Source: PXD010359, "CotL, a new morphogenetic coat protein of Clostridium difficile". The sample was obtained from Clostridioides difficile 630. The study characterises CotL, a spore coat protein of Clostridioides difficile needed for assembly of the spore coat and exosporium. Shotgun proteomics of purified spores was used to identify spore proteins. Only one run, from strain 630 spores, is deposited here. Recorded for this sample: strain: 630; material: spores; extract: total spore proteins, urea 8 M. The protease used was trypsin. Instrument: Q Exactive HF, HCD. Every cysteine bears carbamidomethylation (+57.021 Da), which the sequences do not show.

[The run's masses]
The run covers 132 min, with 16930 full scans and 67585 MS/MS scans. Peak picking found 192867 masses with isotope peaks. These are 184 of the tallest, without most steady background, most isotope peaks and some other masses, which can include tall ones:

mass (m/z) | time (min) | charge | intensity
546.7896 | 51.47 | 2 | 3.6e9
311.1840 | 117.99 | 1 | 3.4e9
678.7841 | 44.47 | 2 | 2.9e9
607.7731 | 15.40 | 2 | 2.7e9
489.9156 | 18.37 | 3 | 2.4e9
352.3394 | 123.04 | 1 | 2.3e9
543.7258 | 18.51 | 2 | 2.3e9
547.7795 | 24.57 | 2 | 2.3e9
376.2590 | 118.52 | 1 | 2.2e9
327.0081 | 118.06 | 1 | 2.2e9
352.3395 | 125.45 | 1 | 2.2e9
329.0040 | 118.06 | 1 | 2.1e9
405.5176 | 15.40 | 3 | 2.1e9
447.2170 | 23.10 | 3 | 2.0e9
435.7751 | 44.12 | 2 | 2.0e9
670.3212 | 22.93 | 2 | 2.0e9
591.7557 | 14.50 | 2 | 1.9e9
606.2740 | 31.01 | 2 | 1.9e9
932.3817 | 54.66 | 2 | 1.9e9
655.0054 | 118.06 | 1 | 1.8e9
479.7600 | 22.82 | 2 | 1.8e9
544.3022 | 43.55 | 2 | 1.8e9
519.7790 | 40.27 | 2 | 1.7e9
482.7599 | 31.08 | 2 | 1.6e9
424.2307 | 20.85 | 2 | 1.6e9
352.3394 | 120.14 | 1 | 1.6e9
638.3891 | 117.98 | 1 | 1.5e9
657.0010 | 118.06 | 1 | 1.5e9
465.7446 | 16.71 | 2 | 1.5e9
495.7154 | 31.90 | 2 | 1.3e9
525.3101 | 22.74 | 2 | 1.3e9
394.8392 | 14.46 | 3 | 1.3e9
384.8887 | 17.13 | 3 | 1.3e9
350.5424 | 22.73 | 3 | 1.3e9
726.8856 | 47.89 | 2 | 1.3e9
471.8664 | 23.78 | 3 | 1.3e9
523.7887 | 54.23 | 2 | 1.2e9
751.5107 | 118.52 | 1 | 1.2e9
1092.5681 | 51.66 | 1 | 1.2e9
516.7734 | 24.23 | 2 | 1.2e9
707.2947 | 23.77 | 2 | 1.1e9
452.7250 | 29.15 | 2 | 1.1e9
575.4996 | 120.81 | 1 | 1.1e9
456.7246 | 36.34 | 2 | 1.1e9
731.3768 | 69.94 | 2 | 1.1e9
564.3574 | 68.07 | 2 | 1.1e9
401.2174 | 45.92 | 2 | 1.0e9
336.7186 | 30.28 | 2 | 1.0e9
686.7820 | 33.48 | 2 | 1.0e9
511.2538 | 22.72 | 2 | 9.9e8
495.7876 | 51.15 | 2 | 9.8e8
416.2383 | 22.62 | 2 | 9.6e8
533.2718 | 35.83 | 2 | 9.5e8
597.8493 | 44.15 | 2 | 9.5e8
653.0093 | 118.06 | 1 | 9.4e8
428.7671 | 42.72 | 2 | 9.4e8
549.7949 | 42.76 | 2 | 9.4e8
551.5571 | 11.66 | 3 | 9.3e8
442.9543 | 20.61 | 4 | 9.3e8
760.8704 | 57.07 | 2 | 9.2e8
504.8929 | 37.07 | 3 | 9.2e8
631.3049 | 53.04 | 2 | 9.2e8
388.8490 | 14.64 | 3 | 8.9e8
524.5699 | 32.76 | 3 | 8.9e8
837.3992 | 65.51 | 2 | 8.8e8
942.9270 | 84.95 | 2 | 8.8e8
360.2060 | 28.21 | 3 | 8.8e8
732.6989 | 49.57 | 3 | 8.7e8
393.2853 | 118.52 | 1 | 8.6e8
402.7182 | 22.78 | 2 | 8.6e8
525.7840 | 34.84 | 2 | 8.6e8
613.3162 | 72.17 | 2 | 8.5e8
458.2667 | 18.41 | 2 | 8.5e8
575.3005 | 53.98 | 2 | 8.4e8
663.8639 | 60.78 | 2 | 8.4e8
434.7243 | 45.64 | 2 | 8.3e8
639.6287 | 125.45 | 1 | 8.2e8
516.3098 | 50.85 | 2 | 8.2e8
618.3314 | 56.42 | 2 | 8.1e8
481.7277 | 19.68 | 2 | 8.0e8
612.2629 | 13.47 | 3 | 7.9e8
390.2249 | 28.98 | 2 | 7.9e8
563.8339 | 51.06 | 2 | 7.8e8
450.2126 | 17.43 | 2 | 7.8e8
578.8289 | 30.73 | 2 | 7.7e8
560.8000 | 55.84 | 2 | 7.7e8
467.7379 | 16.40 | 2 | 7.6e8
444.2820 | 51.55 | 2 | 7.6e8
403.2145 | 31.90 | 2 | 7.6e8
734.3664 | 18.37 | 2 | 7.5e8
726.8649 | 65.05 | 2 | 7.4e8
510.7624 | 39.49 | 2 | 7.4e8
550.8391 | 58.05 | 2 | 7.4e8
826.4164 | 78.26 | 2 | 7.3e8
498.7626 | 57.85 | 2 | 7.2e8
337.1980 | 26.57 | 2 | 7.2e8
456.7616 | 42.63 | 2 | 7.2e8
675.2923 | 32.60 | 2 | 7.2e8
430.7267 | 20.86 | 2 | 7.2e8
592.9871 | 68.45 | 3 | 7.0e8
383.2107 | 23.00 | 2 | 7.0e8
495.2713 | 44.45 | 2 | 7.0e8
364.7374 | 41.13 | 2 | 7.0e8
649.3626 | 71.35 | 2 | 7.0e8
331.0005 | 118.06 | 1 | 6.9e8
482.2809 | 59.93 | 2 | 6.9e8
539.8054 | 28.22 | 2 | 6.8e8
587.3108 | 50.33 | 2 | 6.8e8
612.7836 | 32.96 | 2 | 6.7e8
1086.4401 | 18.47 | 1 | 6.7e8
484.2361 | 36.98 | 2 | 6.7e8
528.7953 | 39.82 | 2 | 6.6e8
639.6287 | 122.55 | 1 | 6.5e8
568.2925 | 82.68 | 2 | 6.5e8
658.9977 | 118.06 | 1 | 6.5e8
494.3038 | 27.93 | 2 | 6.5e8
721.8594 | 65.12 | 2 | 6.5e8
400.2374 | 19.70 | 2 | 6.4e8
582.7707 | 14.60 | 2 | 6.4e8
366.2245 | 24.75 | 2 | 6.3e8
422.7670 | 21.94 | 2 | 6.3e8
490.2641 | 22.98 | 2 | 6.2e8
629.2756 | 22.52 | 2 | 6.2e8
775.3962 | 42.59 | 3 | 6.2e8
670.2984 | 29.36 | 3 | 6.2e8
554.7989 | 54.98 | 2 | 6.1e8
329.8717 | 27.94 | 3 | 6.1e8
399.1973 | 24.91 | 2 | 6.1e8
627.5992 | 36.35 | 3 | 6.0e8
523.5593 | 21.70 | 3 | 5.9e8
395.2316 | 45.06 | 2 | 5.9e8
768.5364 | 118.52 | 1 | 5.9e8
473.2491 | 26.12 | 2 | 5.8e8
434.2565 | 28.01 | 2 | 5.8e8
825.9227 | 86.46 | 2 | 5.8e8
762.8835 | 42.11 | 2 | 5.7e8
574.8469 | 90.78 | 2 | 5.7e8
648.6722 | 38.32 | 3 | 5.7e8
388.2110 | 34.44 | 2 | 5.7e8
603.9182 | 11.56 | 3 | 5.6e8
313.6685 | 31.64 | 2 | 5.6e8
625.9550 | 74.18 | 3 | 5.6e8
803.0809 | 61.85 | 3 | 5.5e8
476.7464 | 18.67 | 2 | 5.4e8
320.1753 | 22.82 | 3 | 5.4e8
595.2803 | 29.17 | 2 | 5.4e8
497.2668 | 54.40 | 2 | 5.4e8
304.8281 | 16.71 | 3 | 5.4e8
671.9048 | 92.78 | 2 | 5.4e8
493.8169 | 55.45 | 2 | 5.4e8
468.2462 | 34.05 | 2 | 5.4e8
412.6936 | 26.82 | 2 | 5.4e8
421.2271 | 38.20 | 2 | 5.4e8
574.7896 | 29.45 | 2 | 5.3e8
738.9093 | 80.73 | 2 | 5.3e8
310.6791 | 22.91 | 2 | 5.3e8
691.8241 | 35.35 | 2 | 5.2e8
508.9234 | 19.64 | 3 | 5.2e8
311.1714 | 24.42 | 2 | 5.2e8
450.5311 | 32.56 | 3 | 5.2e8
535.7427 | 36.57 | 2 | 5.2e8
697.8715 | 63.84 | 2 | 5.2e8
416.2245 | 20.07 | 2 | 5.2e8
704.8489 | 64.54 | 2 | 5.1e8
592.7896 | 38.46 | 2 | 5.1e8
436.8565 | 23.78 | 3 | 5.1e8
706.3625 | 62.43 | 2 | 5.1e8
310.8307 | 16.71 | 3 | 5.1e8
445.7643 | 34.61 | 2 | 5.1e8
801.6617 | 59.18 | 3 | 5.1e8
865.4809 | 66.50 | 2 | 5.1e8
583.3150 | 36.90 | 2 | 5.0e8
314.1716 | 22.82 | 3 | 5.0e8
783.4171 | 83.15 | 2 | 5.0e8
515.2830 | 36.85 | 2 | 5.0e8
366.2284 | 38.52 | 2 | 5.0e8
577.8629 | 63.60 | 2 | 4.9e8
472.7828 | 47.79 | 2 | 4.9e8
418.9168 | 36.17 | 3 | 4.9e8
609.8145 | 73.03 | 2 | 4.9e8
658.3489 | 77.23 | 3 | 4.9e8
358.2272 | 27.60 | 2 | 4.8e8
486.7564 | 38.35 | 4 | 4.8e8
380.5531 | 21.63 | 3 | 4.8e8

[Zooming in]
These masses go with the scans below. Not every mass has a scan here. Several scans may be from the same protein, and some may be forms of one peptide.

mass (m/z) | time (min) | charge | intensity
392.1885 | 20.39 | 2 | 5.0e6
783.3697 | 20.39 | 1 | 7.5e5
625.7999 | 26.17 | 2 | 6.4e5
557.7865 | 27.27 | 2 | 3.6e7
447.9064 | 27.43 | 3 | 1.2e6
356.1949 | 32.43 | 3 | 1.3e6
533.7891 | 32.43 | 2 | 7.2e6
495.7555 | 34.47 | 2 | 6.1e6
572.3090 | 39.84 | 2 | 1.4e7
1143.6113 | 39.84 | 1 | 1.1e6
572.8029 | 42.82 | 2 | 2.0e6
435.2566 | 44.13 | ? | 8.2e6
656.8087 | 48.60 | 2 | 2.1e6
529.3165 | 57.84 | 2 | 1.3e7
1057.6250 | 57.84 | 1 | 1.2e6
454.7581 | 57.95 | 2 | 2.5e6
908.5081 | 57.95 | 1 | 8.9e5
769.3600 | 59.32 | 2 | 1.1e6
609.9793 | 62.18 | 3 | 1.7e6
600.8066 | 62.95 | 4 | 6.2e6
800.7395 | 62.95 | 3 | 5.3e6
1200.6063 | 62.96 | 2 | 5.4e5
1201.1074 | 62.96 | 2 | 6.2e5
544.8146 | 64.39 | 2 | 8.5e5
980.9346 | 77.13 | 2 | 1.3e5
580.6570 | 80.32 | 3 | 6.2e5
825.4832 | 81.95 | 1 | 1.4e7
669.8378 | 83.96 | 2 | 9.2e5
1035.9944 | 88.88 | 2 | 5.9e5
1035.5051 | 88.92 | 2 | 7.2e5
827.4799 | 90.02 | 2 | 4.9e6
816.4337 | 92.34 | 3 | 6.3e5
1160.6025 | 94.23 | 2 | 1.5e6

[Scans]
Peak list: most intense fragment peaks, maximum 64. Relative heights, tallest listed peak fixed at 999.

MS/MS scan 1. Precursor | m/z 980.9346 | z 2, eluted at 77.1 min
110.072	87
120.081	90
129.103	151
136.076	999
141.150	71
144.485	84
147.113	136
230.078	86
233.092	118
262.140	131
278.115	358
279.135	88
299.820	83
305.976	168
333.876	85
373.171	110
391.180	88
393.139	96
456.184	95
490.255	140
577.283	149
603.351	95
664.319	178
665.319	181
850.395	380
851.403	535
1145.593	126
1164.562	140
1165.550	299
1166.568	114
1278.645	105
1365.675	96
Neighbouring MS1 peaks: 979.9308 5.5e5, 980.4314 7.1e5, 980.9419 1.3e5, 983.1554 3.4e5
Proposed peptide: YNDSDSINSIWSSVEDK via the M+2 peak
Est. probability: 90%
Could also be: YNDSDSIN(deam)SIWSSVEDK via the M+1 peak - 5%
The extra dalton could be deamidation or an isotope peak.
Ion assignments for the leading candidate: 129.103 y(1)-H2O, 136.076 imm Y, 147.113 y(1), 230.078 internal ND, 262.140 y(2), 278.115 b(2), 373.171 y(3)-H2O, 391.180 y(3), 393.139 b(3), 490.255 y(4), 577.283 y(5), 664.319 y(6), 665.319 y(6) iso1, 850.395 y(7), 851.403 y(7) iso1, 1164.562 y(10)

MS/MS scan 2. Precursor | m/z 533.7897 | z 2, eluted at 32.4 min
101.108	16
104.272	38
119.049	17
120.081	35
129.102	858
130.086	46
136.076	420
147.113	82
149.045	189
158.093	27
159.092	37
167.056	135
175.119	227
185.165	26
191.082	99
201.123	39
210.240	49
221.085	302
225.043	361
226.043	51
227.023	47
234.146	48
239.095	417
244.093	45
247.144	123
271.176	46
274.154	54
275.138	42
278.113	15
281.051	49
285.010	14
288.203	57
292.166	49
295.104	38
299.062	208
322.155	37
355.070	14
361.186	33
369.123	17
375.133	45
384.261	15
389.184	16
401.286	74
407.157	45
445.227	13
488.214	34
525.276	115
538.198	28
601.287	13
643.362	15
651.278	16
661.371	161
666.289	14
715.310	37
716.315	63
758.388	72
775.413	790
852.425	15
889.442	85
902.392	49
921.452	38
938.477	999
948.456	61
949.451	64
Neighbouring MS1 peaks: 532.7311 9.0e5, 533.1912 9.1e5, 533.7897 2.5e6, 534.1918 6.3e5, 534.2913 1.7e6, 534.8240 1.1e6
Proposed peptide: KYNEMIIR
Est. probability: 99%
Could also be: none
Ion assignments: 101.108 a(1), 136.076 imm Y, 158.093 y(1)-NH3, 175.119 y(1), 244.093 internal NE, 271.176 y(2)-NH3, 274.154 b(2)-H2O, 275.138 b(2)-NH3, 278.113 internal YN, 288.203 y(2), 292.166 b(2), 375.133 internal NEM, 384.261 y(3)-NH3, 389.184 b(3)-NH3, 401.286 y(3), 407.157 internal YNE, 488.214 internal NEMI, 525.276 p-NH3²⁺, 538.198 internal YNEM, 643.362 y(5)-H2O, 661.371 y(5), 666.289 b(5), 758.388 y(6)-NH3, 775.413 y(6), 921.452 y(7)-NH3, 938.477 y(7)

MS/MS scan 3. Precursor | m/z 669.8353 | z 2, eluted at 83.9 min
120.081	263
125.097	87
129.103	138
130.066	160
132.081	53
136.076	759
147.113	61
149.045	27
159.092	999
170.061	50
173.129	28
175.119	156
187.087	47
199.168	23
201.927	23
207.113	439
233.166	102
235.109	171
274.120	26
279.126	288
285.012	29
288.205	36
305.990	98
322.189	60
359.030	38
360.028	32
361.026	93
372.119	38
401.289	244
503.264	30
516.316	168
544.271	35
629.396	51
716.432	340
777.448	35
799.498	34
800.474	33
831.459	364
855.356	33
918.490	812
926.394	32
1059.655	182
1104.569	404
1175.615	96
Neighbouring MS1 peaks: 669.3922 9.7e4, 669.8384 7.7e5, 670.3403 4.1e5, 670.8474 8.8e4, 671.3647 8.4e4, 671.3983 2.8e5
Proposed peptide: YAWSDSIDILR
Est. probability: 99%
Could also be: none
Ion assignments: 136.076 imm Y, 159.092 imm W, 175.119 y(1), 207.113 a(2), 235.109 b(2), 274.120 internal WS, 288.205 y(2), 401.289 y(3), 516.316 y(4), 544.271 y(9)-NH3²⁺, 629.396 y(5), 716.432 y(6), 831.459 y(7), 918.490 y(8), 1104.569 y(9), 1175.615 y(10)

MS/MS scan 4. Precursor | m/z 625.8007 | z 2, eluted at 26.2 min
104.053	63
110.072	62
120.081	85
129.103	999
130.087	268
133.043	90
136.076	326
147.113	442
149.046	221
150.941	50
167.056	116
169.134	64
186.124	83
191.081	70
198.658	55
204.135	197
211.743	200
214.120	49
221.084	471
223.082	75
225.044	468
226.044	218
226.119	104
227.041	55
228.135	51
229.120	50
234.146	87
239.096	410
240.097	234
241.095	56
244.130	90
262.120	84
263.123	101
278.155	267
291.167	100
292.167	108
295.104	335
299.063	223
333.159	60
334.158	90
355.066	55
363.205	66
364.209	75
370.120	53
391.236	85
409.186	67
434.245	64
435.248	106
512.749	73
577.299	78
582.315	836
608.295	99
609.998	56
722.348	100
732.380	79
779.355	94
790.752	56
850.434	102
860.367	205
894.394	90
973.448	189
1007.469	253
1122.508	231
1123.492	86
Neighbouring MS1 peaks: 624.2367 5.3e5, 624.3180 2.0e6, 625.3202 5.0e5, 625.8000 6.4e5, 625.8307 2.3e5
Proposed peptide: KDIDSDGEIMK
Est. probability: 99%
Could also be: none
Ion assignments: 104.053 imm M, 129.103 y(1)-H2O, 130.087 y(1)-NH3, 147.113 y(1), 226.119 b(2)-H2O, 244.130 b(2), 278.155 y(2), 391.236 y(3), 577.299 y(5), 779.355 y(7), 860.367 b(8), 894.394 y(8), 973.448 b(9), 1007.469 y(9), 1122.508 y(10)

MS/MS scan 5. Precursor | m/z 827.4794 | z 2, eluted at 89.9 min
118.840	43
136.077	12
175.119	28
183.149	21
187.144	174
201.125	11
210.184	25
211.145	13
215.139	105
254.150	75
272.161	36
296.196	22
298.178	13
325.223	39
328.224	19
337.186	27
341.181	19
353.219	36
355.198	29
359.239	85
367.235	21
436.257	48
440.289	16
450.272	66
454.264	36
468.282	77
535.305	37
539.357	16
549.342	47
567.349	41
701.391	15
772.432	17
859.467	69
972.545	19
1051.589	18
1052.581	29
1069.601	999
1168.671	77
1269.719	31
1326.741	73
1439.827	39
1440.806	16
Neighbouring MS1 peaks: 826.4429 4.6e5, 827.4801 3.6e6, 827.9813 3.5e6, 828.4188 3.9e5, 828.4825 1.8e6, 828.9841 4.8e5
Proposed peptide: TILGTVPISANIDALR
Est. probability: 99%
Could also be: none
Ion assignments: 175.119 y(1), 183.149 internal PI-CO, 187.144 a(2), 201.125 internal TV, 211.145 internal PI, 215.139 b(2), 254.150 internal LGT-H2O, 272.161 internal LGT, 298.178 internal TVP, 328.224 b(3), 355.198 internal GTVP, 359.239 y(3), 367.235 b(4)-H2O, 468.282 b(5)-H2O, 535.305 y(10)²⁺, 567.349 b(6)-H2O, 701.391 y(6), 772.432 y(7), 859.467 y(8), 972.545 y(9), 1051.589 y(10)-H2O, 1052.581 y(10)-NH3, 1069.601 y(10), 1168.671 y(11), 1269.719 y(12), 1326.741 y(13), 1439.827 y(14)

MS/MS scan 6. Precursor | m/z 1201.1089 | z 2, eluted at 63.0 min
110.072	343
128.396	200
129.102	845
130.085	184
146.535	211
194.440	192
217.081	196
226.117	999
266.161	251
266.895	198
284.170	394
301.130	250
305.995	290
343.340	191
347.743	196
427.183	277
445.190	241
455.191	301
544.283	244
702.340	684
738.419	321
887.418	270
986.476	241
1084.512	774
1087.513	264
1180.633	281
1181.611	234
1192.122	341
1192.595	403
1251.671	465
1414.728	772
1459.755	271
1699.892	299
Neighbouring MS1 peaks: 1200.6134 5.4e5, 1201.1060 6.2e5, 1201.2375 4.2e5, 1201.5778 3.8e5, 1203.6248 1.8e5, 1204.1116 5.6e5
Proposed peptide: IDSEKEGQVYAEALELNNLHK via the M+1 peak
Est. probability: 90%
Could also be: none
Ion assignments: 110.072 imm H, 129.102 y(1)-H2O, 130.085 y(1)-NH3, 266.161 y(2)-H2O, 284.170 y(2), 427.183 b(4)-H2O, 445.190 b(4), 702.340 b(6), 738.419 y(6), 887.418 b(8), 986.476 b(9), 1180.633 y(10), 1251.671 y(11), 1414.728 y(12)

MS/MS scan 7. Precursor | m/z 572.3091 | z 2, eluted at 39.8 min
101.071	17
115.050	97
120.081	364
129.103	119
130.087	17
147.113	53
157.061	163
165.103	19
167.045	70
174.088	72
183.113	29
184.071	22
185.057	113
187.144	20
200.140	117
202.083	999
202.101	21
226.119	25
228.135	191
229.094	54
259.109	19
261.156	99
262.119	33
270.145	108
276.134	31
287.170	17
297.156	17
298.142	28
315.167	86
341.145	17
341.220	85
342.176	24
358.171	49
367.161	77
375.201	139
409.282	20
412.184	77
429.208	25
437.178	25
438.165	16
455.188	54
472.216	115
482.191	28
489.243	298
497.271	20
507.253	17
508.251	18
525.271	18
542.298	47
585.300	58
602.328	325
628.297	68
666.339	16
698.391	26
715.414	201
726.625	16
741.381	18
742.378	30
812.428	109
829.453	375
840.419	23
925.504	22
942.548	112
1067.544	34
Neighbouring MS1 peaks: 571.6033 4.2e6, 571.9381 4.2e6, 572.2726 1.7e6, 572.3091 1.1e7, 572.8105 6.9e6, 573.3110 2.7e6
Proposed peptide: SNINLLNNNK
Est. probability: 99%
Could also be: none
Ion assignments: 129.103 y(1)-H2O, 130.087 y(1)-NH3, 147.113 y(1), 174.088 a(2), 184.071 b(2)-H2O, 185.057 b(2)-NH3, 200.140 internal NI-CO, 202.083 b(2), 228.135 internal NI, 229.094 internal NN, 261.156 y(2), 287.170 a(3), 297.156 b(3)-H2O, 298.142 b(3)-NH3, 315.167 b(3), 341.220 internal INL, 342.176 internal NIN, 358.171 y(3)-NH3, 375.201 y(3), 412.184 b(4)-NH3, 429.208 b(4), 472.216 y(4)-NH3, 489.243 y(4), 525.271 b(5)-NH3, 542.298 b(5), 585.300 y(5)-NH3, 602.328 y(5), 698.391 y(6)-NH3, 715.414 y(6), 812.428 y(7)-NH3, 829.453 y(7), 925.504 y(8)-NH3, 942.548 y(8)

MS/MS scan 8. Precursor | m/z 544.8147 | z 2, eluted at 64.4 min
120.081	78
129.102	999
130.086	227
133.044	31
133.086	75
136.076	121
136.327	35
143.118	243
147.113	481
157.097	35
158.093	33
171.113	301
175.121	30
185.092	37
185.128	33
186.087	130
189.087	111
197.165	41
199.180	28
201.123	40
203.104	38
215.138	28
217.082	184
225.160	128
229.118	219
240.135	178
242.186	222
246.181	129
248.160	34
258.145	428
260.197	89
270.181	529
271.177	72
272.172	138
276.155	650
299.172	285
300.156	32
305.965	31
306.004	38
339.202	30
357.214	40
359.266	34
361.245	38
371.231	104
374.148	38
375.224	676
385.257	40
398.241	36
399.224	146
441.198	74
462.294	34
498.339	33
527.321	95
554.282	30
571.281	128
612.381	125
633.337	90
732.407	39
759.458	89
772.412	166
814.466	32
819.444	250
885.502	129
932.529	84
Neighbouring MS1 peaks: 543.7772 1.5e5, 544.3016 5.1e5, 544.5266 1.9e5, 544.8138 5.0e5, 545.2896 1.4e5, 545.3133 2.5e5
Proposed peptide: SEIAIVTDLK
Est. probability: 35%
Could also be: other - 65%
Ion assignments: 129.102 y(1)-H2O, 130.086 y(1)-NH3, 147.113 y(1), 189.087 a(2), 217.082 b(2), 242.186 y(2)-H2O, 260.197 y(2), 357.214 y(3)-H2O, 371.231 y(7)-H2O²⁺, 375.224 y(3), 759.458 y(7)

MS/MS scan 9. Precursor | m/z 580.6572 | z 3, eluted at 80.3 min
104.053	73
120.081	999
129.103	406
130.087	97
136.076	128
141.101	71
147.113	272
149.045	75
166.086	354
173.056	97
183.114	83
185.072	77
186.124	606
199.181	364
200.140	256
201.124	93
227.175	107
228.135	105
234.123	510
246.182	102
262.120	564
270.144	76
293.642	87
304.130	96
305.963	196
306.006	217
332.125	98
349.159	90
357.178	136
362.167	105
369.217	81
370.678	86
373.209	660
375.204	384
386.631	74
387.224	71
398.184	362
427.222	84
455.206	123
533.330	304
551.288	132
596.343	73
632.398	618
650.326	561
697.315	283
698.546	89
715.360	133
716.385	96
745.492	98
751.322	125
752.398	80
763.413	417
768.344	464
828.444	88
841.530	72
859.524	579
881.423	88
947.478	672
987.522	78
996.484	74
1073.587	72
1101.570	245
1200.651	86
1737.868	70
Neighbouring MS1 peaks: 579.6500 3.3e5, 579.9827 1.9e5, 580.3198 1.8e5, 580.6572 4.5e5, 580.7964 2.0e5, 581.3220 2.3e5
Proposed peptide: MSHVNQAINIVSSLVK
Est. probability: 90%
Could also be: none
Ion assignments: 104.053 imm M, 129.103 y(1)-H2O, 130.087 y(1)-NH3, 147.113 y(1), 246.182 y(2), 349.159 b(6)²⁺, 387.224 internal IVSS, 455.206 b(4), 533.330 y(5), 632.398 y(6), 697.315 b(6), 745.492 y(7), 751.322 b(7)-NH3, 768.344 b(7), 859.524 y(8), 881.423 b(8)

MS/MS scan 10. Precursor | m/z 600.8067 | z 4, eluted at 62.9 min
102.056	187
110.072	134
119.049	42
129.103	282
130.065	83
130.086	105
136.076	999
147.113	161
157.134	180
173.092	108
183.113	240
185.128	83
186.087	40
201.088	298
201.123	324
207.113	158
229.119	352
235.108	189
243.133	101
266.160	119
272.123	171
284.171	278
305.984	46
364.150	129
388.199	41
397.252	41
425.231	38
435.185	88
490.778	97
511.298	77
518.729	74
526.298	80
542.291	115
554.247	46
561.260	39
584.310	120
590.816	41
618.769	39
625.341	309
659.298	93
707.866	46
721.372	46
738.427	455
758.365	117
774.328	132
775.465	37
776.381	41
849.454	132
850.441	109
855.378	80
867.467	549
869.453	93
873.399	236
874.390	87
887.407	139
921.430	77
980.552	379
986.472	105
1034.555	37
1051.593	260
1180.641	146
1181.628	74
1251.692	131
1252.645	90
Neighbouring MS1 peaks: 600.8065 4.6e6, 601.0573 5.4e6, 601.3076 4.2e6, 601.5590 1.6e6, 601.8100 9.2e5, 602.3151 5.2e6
Proposed peptide: IDSEKEGQVYAEALELNNLHK
Est. probability: 99%
Could also be: none
Ion assignments: 102.056 imm E, 110.072 imm H, 129.103 y(1)-H2O, 130.086 y(1)-NH3, 136.076 imm Y, 147.113 y(1), 157.134 internal AL-CO, 173.092 internal AE-CO, 185.128 internal AL, 186.087 internal GQ, 201.088 internal AE, 201.123 a(2), 207.113 internal YA-CO, 229.119 b(2), 235.108 internal YA, 243.133 internal LE, 266.160 y(2)-H2O, 272.123 internal AEA, 284.171 y(2), 364.150 internal YAE, 397.252 y(3), 425.231 y(7)-H2O²⁺, 435.185 internal YAEA, 490.778 y(8)²⁺, 511.298 y(4), 526.298 y(9)²⁺, 590.816 y(10)²⁺, 625.341 y(5), 707.866 y(12)²⁺, 738.427 y(6), 758.365 b(14)-H2O²⁺, 849.454 y(7)-H2O, 850.441 y(7)-NH3, 867.467 y(7), 887.407 b(8), 980.552 y(8), 986.472 b(9), 1034.555 y(9)-NH3, 1051.593 y(9), 1180.641 y(10)

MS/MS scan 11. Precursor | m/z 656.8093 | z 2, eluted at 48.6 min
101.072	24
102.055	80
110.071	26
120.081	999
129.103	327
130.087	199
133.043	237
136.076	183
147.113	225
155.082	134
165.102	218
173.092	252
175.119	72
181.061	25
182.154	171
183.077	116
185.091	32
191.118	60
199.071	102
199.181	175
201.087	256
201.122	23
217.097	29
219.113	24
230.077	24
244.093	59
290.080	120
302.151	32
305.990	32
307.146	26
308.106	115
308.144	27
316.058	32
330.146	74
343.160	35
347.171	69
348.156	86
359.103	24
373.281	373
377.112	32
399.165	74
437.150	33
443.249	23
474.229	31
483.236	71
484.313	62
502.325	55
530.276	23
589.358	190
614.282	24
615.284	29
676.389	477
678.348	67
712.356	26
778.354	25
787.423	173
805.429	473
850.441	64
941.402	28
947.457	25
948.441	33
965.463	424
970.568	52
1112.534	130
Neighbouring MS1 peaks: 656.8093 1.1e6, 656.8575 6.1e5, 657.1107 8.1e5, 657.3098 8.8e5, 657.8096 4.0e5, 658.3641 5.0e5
Proposed peptide: no reliable match

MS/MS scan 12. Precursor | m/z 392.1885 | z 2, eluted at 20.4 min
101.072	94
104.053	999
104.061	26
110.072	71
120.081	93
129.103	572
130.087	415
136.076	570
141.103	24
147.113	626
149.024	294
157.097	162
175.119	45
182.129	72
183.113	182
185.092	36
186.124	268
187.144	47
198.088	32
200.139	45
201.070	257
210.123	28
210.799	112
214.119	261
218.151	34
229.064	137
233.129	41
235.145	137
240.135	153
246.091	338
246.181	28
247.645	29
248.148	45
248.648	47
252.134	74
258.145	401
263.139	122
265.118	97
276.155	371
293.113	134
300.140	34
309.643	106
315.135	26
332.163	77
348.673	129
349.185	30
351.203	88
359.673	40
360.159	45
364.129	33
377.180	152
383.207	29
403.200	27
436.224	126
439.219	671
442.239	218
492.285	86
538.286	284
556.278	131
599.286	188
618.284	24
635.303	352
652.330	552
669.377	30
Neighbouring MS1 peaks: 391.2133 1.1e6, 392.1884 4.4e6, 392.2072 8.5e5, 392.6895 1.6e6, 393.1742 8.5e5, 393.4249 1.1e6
Proposed peptide: SPYSMAK
Est. probability: 90%
Could also be: none
Ion assignments: 104.053 imm M, 129.103 y(1)-H2O, 130.087 y(1)-NH3, 136.076 imm Y, 147.113 y(1), 157.097 a(2), 185.092 b(2), 200.139 y(2)-H2O, 218.151 y(2), 332.163 y(3)-NH3, 348.673 y(6)²⁺, 436.224 y(4), 599.286 y(5)

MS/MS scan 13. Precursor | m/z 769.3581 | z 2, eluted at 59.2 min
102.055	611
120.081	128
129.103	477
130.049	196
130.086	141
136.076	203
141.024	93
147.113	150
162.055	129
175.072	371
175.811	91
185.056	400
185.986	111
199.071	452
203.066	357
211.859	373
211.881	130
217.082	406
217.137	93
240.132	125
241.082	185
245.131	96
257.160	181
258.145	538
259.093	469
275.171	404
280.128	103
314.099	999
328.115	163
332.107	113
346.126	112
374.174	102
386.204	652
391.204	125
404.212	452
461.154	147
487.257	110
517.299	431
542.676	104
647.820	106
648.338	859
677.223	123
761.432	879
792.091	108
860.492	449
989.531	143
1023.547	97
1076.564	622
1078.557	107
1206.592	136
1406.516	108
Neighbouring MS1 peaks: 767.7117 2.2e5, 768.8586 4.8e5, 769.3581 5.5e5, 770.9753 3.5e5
Proposed peptide: DSEESEVIMLEQK via the M+1 peak
Est. probability: 99%
Could also be: none
Ion assignments: 102.055 imm E, 129.103 y(1)-H2O, 130.086 y(1)-NH3, 147.113 y(1), 175.072 a(2), 185.056 b(2)-H2O, 199.071 internal SE-H2O, 203.066 b(2), 217.082 internal SE, 217.137 internal IM-CO, 241.082 internal EE-H2O, 245.131 internal IM, 257.160 y(2)-H2O, 258.145 y(2)-NH3, 259.093 internal EE, 275.171 y(2), 314.099 b(3)-H2O, 328.115 internal SEE-H2O, 332.107 b(3), 346.126 internal SEE, 374.174 internal MLE, 386.204 y(3)-H2O, 404.212 y(3), 461.154 b(4), 487.257 internal IMLE, 517.299 y(4), 648.338 y(5), 677.223 b(6), 761.432 y(6), 860.492 y(7), 989.531 y(8), 1076.564 y(9)

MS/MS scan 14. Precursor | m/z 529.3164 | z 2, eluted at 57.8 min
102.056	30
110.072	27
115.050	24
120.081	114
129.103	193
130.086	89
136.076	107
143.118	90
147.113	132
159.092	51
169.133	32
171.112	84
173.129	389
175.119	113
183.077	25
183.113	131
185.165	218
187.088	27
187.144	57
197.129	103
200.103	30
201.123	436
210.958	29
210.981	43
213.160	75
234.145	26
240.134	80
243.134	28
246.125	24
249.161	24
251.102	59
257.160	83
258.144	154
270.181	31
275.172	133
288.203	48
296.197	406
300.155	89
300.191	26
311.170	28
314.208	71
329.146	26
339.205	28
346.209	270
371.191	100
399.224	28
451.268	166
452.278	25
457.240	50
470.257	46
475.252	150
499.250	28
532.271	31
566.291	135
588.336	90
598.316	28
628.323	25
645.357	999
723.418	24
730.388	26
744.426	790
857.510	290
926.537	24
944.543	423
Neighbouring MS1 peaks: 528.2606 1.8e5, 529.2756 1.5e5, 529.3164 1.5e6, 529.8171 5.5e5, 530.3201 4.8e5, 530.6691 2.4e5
Proposed peptide: ISIVGLEAQK
Est. probability: 99%
Could also be: none
Ion assignments: 102.056 imm E, 129.103 y(1)-H2O, 130.086 y(1)-NH3, 143.118 internal GL-CO, 147.113 y(1), 171.112 internal GL, 173.129 a(2), 183.113 b(2)-H2O, 185.165 internal IV-CO, 200.103 internal AQ, 201.123 b(2), 213.160 internal IV, 243.134 internal LE, 257.160 y(2)-H2O, 258.144 y(2)-NH3, 270.181 internal IVG, 275.172 y(2), 296.197 b(3)-H2O, 300.155 internal GLE, 300.191 internal SIV, 314.208 b(3), 329.146 internal EAQ, 346.209 y(3), 371.191 internal GLEA, 399.224 internal VGLE, 457.240 y(4)-H2O, 475.252 y(4), 588.336 y(5), 645.357 y(6), 744.426 y(7), 857.510 y(8), 926.537 y(9)-H2O, 944.543 y(9)

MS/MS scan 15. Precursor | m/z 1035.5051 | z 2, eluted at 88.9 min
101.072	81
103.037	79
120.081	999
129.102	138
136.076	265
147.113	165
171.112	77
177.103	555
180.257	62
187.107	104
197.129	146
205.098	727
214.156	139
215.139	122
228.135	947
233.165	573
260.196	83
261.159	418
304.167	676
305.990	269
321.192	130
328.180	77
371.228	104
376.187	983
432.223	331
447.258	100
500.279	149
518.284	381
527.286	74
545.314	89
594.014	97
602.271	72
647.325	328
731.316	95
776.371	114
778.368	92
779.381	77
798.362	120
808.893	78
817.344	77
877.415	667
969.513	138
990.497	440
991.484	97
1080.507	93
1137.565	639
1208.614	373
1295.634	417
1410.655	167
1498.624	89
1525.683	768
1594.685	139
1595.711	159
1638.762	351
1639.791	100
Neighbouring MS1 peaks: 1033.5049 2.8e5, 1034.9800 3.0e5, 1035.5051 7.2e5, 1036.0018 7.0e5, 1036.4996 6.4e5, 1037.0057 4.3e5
Proposed peptide: GFVQIDDSAFLTEEEELK
Est. probability: 90%
Could also be: none
Ion assignments: 101.072 imm Q, 120.081 imm F, 129.102 y(1)-H2O, 147.113 y(1), 177.103 a(2), 197.129 internal LT-H2O, 205.098 b(2), 215.139 internal LT, 228.135 internal VQ, 233.165 internal FL-CO, 260.196 y(2), 261.159 internal FL, 304.167 b(3), 371.228 y(3)-H2O, 432.223 b(4), 500.279 y(4)-H2O, 518.284 y(4), 545.314 b(5), 647.325 y(5), 776.371 y(6), 877.415 y(7), 990.497 y(8), 1080.507 b(10), 1137.565 y(9), 1208.614 y(10), 1295.634 y(11), 1410.655 y(12), 1525.683 y(13), 1638.762 y(14)

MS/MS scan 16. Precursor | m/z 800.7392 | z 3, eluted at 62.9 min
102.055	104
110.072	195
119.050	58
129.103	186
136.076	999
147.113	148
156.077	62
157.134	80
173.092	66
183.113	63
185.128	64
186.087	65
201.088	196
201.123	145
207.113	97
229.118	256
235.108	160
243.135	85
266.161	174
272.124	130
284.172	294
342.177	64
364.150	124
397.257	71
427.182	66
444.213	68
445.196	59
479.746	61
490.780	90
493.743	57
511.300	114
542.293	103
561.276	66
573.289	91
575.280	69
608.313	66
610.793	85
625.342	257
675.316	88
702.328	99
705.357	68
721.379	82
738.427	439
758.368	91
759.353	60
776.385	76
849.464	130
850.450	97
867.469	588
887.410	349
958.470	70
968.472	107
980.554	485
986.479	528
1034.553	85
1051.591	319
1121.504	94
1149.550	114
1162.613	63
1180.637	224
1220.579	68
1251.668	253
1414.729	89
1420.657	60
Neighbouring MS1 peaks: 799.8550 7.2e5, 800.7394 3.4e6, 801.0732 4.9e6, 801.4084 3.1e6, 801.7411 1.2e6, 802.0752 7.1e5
The same neutral mass as scan 10, in a different charge state and at about the same time. The peaks in common include scan 10's y(4), y(5), y(6), y(7), y(8), y(8)²⁺, y(9) and y(10).
Proposed peptide: IDSEKEGQVYAEALELNNLHK
Est. probability: 99%
Could also be: none
Ion assignments: 102.055 imm E, 110.072 imm H, 129.103 y(1)-H2O, 136.076 imm Y, 147.113 y(1), 157.134 internal AL-CO, 173.092 internal AE-CO, 185.128 internal AL, 186.087 internal GQ, 201.088 internal AE, 201.123 a(2), 207.113 internal YA-CO, 229.118 b(2), 235.108 internal YA, 243.135 internal LE, 266.161 y(2)-H2O, 272.124 internal AEA, 284.172 y(2), 342.177 internal LNN, 364.150 internal YAE, 397.257 y(3), 427.182 b(4)-H2O, 444.213 b(8)²⁺, 445.196 b(4), 490.780 y(8)²⁺, 493.743 b(9)²⁺, 511.300 y(4), 573.289 b(5), 575.280 b(10)²⁺, 608.313 y(5)-NH3, 610.793 b(11)²⁺, 625.342 y(5), 675.316 b(12)²⁺, 702.328 b(6), 738.427 y(6), 758.368 b(14)-H2O²⁺, 759.353 b(7), 849.464 y(7)-H2O, 850.450 y(7)-NH3, 867.469 y(7), 887.410 b(8), 968.472 b(9)-H2O, 980.554 y(8), 986.479 b(9), 1051.591 y(9), 1149.550 b(10), 1162.613 y(10)-H2O, 1180.637 y(10), 1220.579 b(11), 1251.668 y(11), 1414.729 y(12), 1420.657 b(13)

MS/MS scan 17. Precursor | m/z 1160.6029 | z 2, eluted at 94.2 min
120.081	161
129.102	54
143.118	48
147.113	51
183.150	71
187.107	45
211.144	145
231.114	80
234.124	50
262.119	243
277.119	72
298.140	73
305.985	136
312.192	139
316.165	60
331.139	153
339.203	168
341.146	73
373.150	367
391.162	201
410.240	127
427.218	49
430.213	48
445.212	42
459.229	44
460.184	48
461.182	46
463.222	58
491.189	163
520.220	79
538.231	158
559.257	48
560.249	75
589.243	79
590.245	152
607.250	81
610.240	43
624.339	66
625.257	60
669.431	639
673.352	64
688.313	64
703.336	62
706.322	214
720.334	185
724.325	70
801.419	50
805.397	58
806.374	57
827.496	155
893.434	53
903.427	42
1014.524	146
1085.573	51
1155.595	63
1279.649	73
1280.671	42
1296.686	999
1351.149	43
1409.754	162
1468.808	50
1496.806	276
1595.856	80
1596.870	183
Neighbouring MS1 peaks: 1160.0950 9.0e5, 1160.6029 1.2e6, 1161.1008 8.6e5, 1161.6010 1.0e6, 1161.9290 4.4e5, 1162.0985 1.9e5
Proposed peptide: EFNFSVVSLPNEEGTPLQAIK via the M+1 peak
Est. probability: 99%
Could also be: none
Ion assignments: 120.081 imm F, 129.102 y(1)-H2O, 147.113 y(1), 183.150 internal LP-CO, 187.107 internal SV, 211.144 internal LP, 234.124 internal FN-CO, 262.119 internal FN, 277.119 b(2), 312.192 internal TPL, 339.203 internal PLQ, 341.146 internal PNE, 373.150 b(3)-H2O, 391.162 b(3), 410.240 internal PLQA, 520.220 b(4)-H2O, 538.231 b(4), 607.250 b(5)-H2O, 625.257 b(5), 669.431 y(6), 706.322 b(6)-H2O, 724.325 b(6), 805.397 b(7)-H2O, 806.374 b(7)-NH3, 827.496 y(8), 1085.573 y(10), 1279.649 y(12)-NH3, 1296.686 y(12), 1409.754 y(13), 1496.806 y(14), 1595.856 y(15), 1596.870 y(15) iso1

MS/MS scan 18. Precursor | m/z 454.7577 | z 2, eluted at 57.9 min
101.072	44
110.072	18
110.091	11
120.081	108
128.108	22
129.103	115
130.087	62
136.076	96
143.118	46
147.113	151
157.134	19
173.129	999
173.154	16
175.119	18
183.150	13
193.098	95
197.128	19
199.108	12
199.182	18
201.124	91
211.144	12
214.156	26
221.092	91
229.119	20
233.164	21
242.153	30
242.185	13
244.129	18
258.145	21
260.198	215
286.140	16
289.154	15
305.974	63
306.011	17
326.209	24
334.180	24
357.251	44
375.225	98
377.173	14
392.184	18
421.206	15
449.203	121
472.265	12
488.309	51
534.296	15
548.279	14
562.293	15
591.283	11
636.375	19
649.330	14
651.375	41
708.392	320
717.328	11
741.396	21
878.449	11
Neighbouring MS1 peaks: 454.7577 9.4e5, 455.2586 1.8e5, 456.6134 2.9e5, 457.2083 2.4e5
Proposed peptide: SLGYIDLK
Est. probability: 99%
Could also be: none
Ion assignments: 129.103 y(1)-H2O, 130.087 y(1)-NH3, 136.076 imm Y, 147.113 y(1), 173.129 a(2), 193.098 internal GY-CO, 201.124 b(2), 221.092 internal GY, 229.119 internal ID, 242.185 y(2)-H2O, 258.145 b(3), 260.198 y(2), 334.180 internal LGY, 375.225 y(3), 392.184 internal YID, 421.206 b(4), 449.203 internal GYID, 488.309 y(4), 534.296 b(5), 649.330 b(6), 651.375 y(5), 708.392 y(6)

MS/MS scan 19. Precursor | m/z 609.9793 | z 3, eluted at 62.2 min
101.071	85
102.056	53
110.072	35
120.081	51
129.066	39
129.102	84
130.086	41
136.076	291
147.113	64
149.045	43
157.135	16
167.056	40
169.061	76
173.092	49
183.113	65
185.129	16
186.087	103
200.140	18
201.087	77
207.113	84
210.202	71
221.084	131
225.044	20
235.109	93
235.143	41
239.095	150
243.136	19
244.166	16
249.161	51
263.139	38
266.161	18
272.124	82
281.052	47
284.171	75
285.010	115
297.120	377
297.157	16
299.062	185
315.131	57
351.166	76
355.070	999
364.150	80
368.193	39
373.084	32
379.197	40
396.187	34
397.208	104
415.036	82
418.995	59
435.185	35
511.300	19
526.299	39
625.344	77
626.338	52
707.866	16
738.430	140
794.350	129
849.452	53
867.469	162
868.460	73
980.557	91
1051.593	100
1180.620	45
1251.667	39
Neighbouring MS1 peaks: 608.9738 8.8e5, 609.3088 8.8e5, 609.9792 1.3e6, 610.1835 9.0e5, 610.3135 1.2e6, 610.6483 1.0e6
Relative to scan 16, this peptide measures about 572.28 Da lighter. The peaks in common include that scan's y(4), y(5), y(6), y(7), y(8), y(9), y(10) and y(11). Moved by the same mass: scan 16's b(8) to 315.131 (b(3) here).
Proposed peptide: EGQVYAEALELNNLHK
Est. probability: 99%
Could also be: none
Ion assignments: 101.071 imm Q, 102.056 a(1), 110.072 imm H, 129.102 y(1)-H2O, 130.086 y(1)-NH3, 136.076 imm Y, 147.113 y(1), 169.061 b(2)-H2O, 266.161 y(2)-H2O, 272.124 internal AEA, 284.171 y(2), 297.120 b(3)-H2O, 315.131 b(3), 364.150 internal YAE, 396.187 b(4)-H2O, 435.185 internal YAEA, 511.300 y(4), 526.299 y(9)²⁺, 625.344 y(5), 626.338 y(11)²⁺, 707.866 y(12)²⁺, 738.430 y(6), 849.452 y(7)-H2O, 867.469 y(7), 980.557 y(8), 1051.593 y(9), 1180.620 y(10), 1251.667 y(11)

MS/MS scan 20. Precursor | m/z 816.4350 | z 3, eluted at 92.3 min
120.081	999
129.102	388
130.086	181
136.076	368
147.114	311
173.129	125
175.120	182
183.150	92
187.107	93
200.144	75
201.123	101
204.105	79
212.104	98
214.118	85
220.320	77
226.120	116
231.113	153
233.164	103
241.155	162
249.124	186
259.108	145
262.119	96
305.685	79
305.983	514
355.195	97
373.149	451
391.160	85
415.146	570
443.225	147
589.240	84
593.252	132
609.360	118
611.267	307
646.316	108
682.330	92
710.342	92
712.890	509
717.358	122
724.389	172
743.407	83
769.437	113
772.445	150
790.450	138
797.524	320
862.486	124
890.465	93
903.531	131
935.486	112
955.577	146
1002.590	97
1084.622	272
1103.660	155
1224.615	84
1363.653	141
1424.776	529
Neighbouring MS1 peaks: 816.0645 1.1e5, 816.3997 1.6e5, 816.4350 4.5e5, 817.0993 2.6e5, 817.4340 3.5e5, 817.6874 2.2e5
Proposed peptide: EFNFSVVSLPNEEGTPLQAIKK
Est. probability: 90%
Could also be: none
Ion assignments: 120.081 imm F, 129.102 y(1)-H2O, 130.086 y(1)-NH3, 147.114 y(1), 173.129 internal SL-CO, 187.107 internal SV, 201.123 internal SL, 212.104 internal PN, 249.124 a(2), 259.108 b(2)-H2O, 262.119 internal FN, 373.149 b(3)-H2O, 391.160 b(3), 712.890 y(13)²⁺, 769.437 y(14)²⁺, 797.524 y(7), 862.486 y(16)²⁺, 955.577 y(9), 1084.622 y(10), 1363.653 b(12), 1424.776 y(13)

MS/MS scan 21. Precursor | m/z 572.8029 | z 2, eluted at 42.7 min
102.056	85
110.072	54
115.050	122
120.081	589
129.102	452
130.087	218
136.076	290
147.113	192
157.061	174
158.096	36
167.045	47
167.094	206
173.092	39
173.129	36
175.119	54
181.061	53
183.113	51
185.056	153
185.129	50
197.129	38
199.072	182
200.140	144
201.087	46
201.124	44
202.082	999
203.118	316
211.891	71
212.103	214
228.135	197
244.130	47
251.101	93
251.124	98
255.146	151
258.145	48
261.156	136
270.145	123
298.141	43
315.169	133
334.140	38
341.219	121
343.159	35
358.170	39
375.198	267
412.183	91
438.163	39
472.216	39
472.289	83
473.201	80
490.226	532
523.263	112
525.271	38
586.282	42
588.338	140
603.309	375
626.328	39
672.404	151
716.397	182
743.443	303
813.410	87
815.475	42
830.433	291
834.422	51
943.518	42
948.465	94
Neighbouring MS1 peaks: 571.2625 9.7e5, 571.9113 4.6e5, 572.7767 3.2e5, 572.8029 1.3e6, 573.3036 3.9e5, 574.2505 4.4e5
Relative to scan 7, the neutral mass is about 0.99 Da heavier. Shared peaks include that scan's b(2), b(3), y(1), y(2) and y(3). Moved by the same mass: that scan's y(4) to 490.226, y(5) to 603.309, y(6) to 716.397, y(7) to 830.433, y(8) to 943.518.
Proposed peptide: SNINLLN(deam)NNK
Est. probability: 90%
Could also be: SNINLLNN(deam)NK - 5%
The site of the modification is ambiguous.
Ion assignments for the leading candidate: 129.102 y(1)-H2O, 130.087 y(1)-NH3, 147.113 y(1), 185.056 b(2)-NH3, 200.140 internal NI-CO, 202.082 b(2), 228.135 internal NI, 244.130 y(2)-NH3, 261.156 y(2), 298.141 b(3)-NH3, 315.169 b(3), 341.219 internal INL, 343.159 internal LN(deam)N, 358.170 y(3)-NH3, 375.198 y(3), 412.183 b(4)-NH3, 472.216 y(4)-H2O, 473.201 y(4)-NH3, 490.226 y(4), 525.271 b(5)-NH3, 586.282 y(5)-NH3, 603.309 y(5), 716.397 y(6), 813.410 y(7)-NH3, 830.433 y(7), 943.518 y(8)

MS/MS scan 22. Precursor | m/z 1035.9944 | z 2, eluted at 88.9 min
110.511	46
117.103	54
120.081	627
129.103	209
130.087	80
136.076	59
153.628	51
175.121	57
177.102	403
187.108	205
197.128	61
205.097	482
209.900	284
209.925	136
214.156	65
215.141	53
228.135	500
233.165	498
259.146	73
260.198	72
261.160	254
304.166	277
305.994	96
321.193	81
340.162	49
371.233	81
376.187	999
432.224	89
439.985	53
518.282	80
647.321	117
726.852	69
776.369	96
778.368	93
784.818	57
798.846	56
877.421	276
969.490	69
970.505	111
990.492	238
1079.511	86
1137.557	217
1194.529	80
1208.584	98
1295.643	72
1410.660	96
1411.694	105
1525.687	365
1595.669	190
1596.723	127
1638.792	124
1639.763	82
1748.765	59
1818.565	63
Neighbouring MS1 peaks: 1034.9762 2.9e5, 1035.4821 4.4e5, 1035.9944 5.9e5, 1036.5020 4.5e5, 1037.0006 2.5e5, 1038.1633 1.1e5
Proposed peptide: GFVQIDDSAFLTEEEELK via the M+1 peak
Est. probability: 90%
Could also be: none
Ion assignments: 120.081 imm F, 129.103 y(1)-H2O, 130.087 y(1)-NH3, 177.102 a(2), 197.128 internal LT-H2O, 205.097 b(2), 215.141 internal LT, 228.135 internal VQ, 233.165 internal FL-CO, 260.198 y(2), 261.160 internal FL, 304.166 b(3), 371.233 y(3)-H2O, 432.224 b(4), 518.282 y(4), 647.321 y(5), 776.369 y(6), 877.421 y(7), 990.492 y(8), 1137.557 y(9), 1208.584 y(10), 1295.643 y(11), 1410.660 y(12), 1525.687 y(13), 1638.792 y(14)

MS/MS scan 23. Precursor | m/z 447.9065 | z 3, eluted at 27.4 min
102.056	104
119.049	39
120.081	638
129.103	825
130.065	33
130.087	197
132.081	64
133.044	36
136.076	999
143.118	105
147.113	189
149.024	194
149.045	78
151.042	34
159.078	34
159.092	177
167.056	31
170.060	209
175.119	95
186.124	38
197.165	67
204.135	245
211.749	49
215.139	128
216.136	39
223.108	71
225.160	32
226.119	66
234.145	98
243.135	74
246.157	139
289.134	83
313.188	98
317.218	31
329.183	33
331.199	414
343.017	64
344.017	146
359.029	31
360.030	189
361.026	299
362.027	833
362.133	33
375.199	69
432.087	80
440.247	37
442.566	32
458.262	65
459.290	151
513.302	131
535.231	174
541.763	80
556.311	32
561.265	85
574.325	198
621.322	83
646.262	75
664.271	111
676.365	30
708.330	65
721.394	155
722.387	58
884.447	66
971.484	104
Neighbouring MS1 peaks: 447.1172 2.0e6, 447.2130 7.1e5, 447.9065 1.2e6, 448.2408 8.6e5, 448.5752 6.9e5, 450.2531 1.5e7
Proposed peptide: KLESYFDKPSK
Est. probability: 99%
Could also be: none
Ion assignments: 102.056 imm E, 120.081 imm F, 129.103 y(1)-H2O, 130.087 y(1)-NH3, 136.076 imm Y, 147.113 y(1), 216.136 y(2)-H2O, 225.160 b(2)-NH3, 234.145 y(2), 313.188 y(3)-H2O, 331.199 y(3), 440.247 b(4)-H2O, 458.262 b(4), 459.290 y(4), 541.763 y(9)-H2O²⁺, 556.311 y(5)-H2O, 574.325 y(5), 621.322 b(5), 721.394 y(6), 884.447 y(7), 971.484 y(8)

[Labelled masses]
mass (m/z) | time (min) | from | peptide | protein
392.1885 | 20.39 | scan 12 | SPYSMAK | Uncharacterized protein (Q189D3)
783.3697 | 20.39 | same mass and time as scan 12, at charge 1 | SPYSMAK | Uncharacterized protein (Q189D3)
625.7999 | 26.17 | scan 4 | KDIDSDGEIMK | Uncharacterized protein (Q189D3)
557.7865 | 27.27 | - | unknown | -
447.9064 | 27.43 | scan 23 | KLESYFDKPSK | Uncharacterized protein (Q189D3)
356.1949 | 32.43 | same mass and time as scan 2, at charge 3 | KYNEMIIR | atpI
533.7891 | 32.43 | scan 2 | KYNEMIIR | atpI
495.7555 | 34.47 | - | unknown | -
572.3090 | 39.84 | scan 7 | SNINLLNNNK | atpI
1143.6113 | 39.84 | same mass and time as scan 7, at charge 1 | SNINLLNNNK | atpI
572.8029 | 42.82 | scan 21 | SNINLLN(deam)NNK (site uncertain) | atpI
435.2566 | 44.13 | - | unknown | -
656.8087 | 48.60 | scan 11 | unknown | -
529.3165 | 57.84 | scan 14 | ISIVGLEAQK | atpI
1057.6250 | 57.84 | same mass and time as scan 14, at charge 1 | ISIVGLEAQK | atpI
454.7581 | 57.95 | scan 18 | SLGYIDLK | Uncharacterized protein (Q189D3)
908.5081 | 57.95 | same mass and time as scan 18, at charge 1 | SLGYIDLK | Uncharacterized protein (Q189D3)
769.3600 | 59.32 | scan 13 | DSEESEVIMLEQK via the M+1 peak | atpI
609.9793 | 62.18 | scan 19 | EGQVYAEALELNNLHK | atpI
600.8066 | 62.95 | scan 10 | IDSEKEGQVYAEALELNNLHK | atpI
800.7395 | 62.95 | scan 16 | IDSEKEGQVYAEALELNNLHK | atpI
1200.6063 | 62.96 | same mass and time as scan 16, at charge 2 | IDSEKEGQVYAEALELNNLHK | atpI
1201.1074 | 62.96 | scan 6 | IDSEKEGQVYAEALELNNLHK via the M+1 peak | atpI
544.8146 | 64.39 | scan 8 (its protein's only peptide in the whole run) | SEIAIVTDLK (only a guess) | rbsB, if the peptide is right (rests on one peptide)
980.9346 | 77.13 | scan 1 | YNDSDSINSIWSSVEDK via the M+2 peak | Uncharacterized protein (Q189D3)
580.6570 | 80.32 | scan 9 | MSHVNQAINIVSSLVK | atpI
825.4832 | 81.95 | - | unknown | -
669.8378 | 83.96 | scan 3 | YAWSDSIDILR | Uncharacterized protein (Q189D3)
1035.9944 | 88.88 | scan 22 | GFVQIDDSAFLTEEEELK via the M+1 peak | atpI
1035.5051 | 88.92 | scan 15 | GFVQIDDSAFLTEEEELK | atpI
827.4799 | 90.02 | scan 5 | TILGTVPISANIDALR | atpI
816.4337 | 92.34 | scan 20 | EFNFSVVSLPNEEGTPLQAIKK | atpI
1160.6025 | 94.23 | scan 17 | EFNFSVVSLPNEEGTPLQAIK via the M+1 peak | atpI

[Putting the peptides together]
- Scans 1, 3, 4, 12, 18 and 23: 6 peptides of Uncharacterized protein (CD630_05900, Q189D3). These scans cover residues 1560-1576, 1591-1597, 1620-1649 and 1661-1671 of its 1736 residues.
- Scans 2, 5, 6, 7, 9, 10, 13, 14, 15, 16, 17, 19, 20, 21 and 22: 11 peptides of V-type sodium ATP synthase subunit I (atpI, Q184E8). These scans cover residues 9-18, 29-46, 52-80, 95-115, 122-131, 154-169 and 211-239 of its 641 residues.